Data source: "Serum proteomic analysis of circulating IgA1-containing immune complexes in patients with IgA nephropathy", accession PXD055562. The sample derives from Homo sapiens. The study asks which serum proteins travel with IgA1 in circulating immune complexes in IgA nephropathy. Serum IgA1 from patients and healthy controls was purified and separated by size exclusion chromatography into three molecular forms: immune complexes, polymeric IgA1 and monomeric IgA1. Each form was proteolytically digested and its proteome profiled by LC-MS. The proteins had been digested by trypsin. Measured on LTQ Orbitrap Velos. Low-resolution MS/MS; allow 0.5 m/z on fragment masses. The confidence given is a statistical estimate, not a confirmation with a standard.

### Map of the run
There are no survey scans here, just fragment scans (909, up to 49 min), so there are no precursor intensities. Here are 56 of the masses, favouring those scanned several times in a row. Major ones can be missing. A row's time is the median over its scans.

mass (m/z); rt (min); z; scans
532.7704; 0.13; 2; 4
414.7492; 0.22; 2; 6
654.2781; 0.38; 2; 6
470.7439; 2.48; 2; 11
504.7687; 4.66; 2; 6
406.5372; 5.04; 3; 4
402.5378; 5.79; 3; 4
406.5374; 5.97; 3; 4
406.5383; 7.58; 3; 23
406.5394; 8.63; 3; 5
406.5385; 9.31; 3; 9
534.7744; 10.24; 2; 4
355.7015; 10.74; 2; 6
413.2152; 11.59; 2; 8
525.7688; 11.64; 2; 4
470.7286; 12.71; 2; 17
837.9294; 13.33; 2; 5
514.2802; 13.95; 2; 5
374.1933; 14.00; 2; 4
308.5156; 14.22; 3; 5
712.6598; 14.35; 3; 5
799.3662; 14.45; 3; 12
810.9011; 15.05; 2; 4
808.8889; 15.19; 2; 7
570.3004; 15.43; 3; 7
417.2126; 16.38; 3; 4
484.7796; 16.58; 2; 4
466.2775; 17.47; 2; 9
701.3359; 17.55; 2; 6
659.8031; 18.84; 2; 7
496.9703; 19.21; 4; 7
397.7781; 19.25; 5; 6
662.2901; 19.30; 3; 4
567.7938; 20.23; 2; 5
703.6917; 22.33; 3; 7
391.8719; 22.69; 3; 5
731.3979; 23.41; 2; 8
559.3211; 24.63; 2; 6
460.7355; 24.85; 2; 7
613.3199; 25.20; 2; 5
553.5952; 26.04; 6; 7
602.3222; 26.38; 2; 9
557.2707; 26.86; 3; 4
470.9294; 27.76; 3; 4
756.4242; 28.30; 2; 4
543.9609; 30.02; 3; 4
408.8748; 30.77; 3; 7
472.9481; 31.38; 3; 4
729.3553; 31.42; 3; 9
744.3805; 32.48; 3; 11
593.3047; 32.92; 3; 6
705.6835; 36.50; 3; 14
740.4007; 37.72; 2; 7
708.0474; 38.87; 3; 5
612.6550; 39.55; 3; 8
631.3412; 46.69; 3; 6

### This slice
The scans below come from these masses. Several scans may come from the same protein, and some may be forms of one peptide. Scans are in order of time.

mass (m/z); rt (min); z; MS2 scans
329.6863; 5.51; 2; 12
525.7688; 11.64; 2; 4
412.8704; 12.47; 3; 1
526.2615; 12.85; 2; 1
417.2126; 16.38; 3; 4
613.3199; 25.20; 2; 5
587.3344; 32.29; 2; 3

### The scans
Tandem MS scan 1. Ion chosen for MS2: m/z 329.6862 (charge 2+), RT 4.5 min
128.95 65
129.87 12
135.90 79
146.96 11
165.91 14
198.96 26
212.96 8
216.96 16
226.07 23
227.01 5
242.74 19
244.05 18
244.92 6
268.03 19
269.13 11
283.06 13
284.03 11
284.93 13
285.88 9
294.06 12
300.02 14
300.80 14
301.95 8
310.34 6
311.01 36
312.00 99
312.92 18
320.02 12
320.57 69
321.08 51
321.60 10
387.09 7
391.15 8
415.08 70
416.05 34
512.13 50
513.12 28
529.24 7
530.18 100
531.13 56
Assignments:
b2	226.07
precursor-H2O++	320.57
y6	530.18
Assignment: KPSGGGR (55%)

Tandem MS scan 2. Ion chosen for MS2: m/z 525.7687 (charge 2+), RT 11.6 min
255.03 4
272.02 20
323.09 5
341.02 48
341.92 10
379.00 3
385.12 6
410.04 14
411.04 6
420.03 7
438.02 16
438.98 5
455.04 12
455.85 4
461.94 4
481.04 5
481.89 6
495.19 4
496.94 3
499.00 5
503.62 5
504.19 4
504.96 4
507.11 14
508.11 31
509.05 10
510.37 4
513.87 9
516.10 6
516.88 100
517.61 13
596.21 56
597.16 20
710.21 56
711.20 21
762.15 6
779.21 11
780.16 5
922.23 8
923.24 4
Assignments:
y2-NH3	255.03
y2	272.02
y3	385.12
a4	507.11
y4	516.10
precursor-H2O++	516.88
precursor-NH3++	517.61
b6	779.21
b6 isotope	780.16
Assignment: EEIYMLPR (30%)
Protein: Chromodomain-helicase-DNA-binding protein 1 (CHD1, O14646) (or a close relative), if the peptide is right

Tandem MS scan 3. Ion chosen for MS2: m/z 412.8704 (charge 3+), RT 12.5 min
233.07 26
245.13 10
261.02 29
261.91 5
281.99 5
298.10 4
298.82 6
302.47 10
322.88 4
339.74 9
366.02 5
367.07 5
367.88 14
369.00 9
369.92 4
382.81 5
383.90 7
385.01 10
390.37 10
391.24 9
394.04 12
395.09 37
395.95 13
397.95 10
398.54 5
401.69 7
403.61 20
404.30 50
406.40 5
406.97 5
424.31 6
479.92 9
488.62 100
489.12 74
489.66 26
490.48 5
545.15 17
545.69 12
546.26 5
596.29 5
Assignments: none made
Assignment: none found

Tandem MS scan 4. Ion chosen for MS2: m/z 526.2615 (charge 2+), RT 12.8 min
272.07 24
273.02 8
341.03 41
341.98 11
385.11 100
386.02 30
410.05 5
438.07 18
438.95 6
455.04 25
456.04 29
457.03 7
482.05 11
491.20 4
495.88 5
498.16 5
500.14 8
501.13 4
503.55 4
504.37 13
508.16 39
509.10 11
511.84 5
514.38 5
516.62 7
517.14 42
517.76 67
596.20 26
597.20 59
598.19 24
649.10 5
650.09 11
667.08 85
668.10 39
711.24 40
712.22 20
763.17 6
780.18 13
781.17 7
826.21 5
Assignments: none made
Assignment: no reliable match

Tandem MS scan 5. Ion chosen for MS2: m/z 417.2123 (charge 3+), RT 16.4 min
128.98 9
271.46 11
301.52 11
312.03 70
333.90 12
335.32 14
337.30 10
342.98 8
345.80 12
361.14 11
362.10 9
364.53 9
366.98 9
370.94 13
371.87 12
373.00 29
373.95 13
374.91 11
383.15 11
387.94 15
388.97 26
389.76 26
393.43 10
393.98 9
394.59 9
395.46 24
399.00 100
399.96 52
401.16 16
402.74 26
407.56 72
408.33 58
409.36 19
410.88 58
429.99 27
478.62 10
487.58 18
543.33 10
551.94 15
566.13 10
Assignments: none made
Assignment: KM(ox)DLIEHYGK (95%)
Protein: GPN-loop GTPase 2 (GPN2, Q9H9Y4)

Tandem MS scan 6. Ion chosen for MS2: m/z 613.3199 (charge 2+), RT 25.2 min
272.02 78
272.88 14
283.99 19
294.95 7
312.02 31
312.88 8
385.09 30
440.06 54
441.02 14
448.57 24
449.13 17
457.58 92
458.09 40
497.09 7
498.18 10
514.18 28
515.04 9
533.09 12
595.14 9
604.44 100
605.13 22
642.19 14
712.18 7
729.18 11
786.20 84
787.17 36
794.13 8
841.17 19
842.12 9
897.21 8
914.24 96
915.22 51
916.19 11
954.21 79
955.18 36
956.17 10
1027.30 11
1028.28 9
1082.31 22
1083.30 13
Assignments: none made
Assignment: no reliable match

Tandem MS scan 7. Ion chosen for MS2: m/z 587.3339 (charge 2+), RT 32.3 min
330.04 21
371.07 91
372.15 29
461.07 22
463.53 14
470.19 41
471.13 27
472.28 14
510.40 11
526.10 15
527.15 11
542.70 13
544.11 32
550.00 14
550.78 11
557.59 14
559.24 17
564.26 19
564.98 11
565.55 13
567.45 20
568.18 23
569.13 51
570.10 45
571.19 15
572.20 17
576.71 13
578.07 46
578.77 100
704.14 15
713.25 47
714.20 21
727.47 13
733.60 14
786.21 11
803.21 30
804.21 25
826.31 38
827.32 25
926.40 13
Assignments:
b4 or y3	371.07
b5	470.19
b6	569.13
precursor-H2O++	578.07
y6	704.14
y7	803.21
Assignment: LLGSVVYAHSK (85%)
Protein: Potassium voltage-gated channel subfamily KQT member 2 (KCNQ2, O43526) (or a close relative)

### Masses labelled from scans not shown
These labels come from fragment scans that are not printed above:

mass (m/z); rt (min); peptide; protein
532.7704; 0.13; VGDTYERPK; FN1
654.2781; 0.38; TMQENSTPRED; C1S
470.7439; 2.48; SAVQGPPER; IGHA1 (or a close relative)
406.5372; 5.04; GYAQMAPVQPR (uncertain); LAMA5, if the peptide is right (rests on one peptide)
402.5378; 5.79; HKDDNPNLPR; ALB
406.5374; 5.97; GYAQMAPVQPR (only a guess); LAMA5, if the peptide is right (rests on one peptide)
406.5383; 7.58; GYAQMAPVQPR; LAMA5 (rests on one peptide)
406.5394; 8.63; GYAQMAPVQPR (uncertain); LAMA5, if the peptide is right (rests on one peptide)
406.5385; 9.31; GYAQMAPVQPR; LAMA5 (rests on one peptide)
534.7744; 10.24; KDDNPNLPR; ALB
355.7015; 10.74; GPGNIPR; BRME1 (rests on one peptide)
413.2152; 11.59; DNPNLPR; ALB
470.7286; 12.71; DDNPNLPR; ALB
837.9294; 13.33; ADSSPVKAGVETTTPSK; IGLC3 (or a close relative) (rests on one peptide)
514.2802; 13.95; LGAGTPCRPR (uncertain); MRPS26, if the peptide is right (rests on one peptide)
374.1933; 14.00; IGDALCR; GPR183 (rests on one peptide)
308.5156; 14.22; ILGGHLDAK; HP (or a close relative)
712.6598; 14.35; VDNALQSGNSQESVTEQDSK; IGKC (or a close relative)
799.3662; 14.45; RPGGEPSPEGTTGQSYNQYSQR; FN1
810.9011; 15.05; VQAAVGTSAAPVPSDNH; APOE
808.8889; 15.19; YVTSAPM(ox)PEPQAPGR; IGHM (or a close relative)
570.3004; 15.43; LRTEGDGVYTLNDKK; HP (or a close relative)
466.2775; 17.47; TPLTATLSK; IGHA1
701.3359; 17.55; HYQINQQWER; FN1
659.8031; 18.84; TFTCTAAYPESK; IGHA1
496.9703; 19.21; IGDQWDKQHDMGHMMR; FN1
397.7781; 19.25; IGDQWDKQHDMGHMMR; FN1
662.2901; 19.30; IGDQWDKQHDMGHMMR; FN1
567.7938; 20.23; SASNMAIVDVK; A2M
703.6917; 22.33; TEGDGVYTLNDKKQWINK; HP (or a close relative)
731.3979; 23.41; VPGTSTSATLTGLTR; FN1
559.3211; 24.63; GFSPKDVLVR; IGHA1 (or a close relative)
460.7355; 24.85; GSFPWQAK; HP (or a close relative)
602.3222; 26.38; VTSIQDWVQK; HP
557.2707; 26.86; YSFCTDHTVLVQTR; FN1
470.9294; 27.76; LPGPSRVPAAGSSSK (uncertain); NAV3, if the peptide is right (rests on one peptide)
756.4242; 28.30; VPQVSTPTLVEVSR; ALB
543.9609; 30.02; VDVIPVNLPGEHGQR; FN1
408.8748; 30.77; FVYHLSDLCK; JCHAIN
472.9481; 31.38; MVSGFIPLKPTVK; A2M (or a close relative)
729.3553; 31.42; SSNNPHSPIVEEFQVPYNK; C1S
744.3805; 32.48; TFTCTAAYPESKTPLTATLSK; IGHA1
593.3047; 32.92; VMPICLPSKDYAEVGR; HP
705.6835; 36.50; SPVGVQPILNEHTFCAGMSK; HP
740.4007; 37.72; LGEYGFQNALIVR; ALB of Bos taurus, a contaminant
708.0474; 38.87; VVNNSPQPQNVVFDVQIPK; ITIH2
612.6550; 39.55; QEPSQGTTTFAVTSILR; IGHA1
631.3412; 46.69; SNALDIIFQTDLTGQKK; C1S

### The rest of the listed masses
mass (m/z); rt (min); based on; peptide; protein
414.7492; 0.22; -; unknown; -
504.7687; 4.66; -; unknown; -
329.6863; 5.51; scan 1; KPSGGGR (uncertain); -
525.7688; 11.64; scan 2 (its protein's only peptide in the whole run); EEIYMLPR (only a guess); CHD1 (or a close relative), if the peptide is right (rests on one peptide)
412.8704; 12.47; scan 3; unknown; -
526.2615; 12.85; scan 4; unknown; -
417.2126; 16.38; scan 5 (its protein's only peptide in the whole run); KM(ox)DLIEHYGK; GPN2 (rests on one peptide)
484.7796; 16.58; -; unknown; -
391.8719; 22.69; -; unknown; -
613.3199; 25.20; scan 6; unknown; -
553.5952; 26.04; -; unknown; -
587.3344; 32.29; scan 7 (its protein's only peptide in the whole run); LLGSVVYAHSK; KCNQ2 (or a close relative) (rests on one peptide)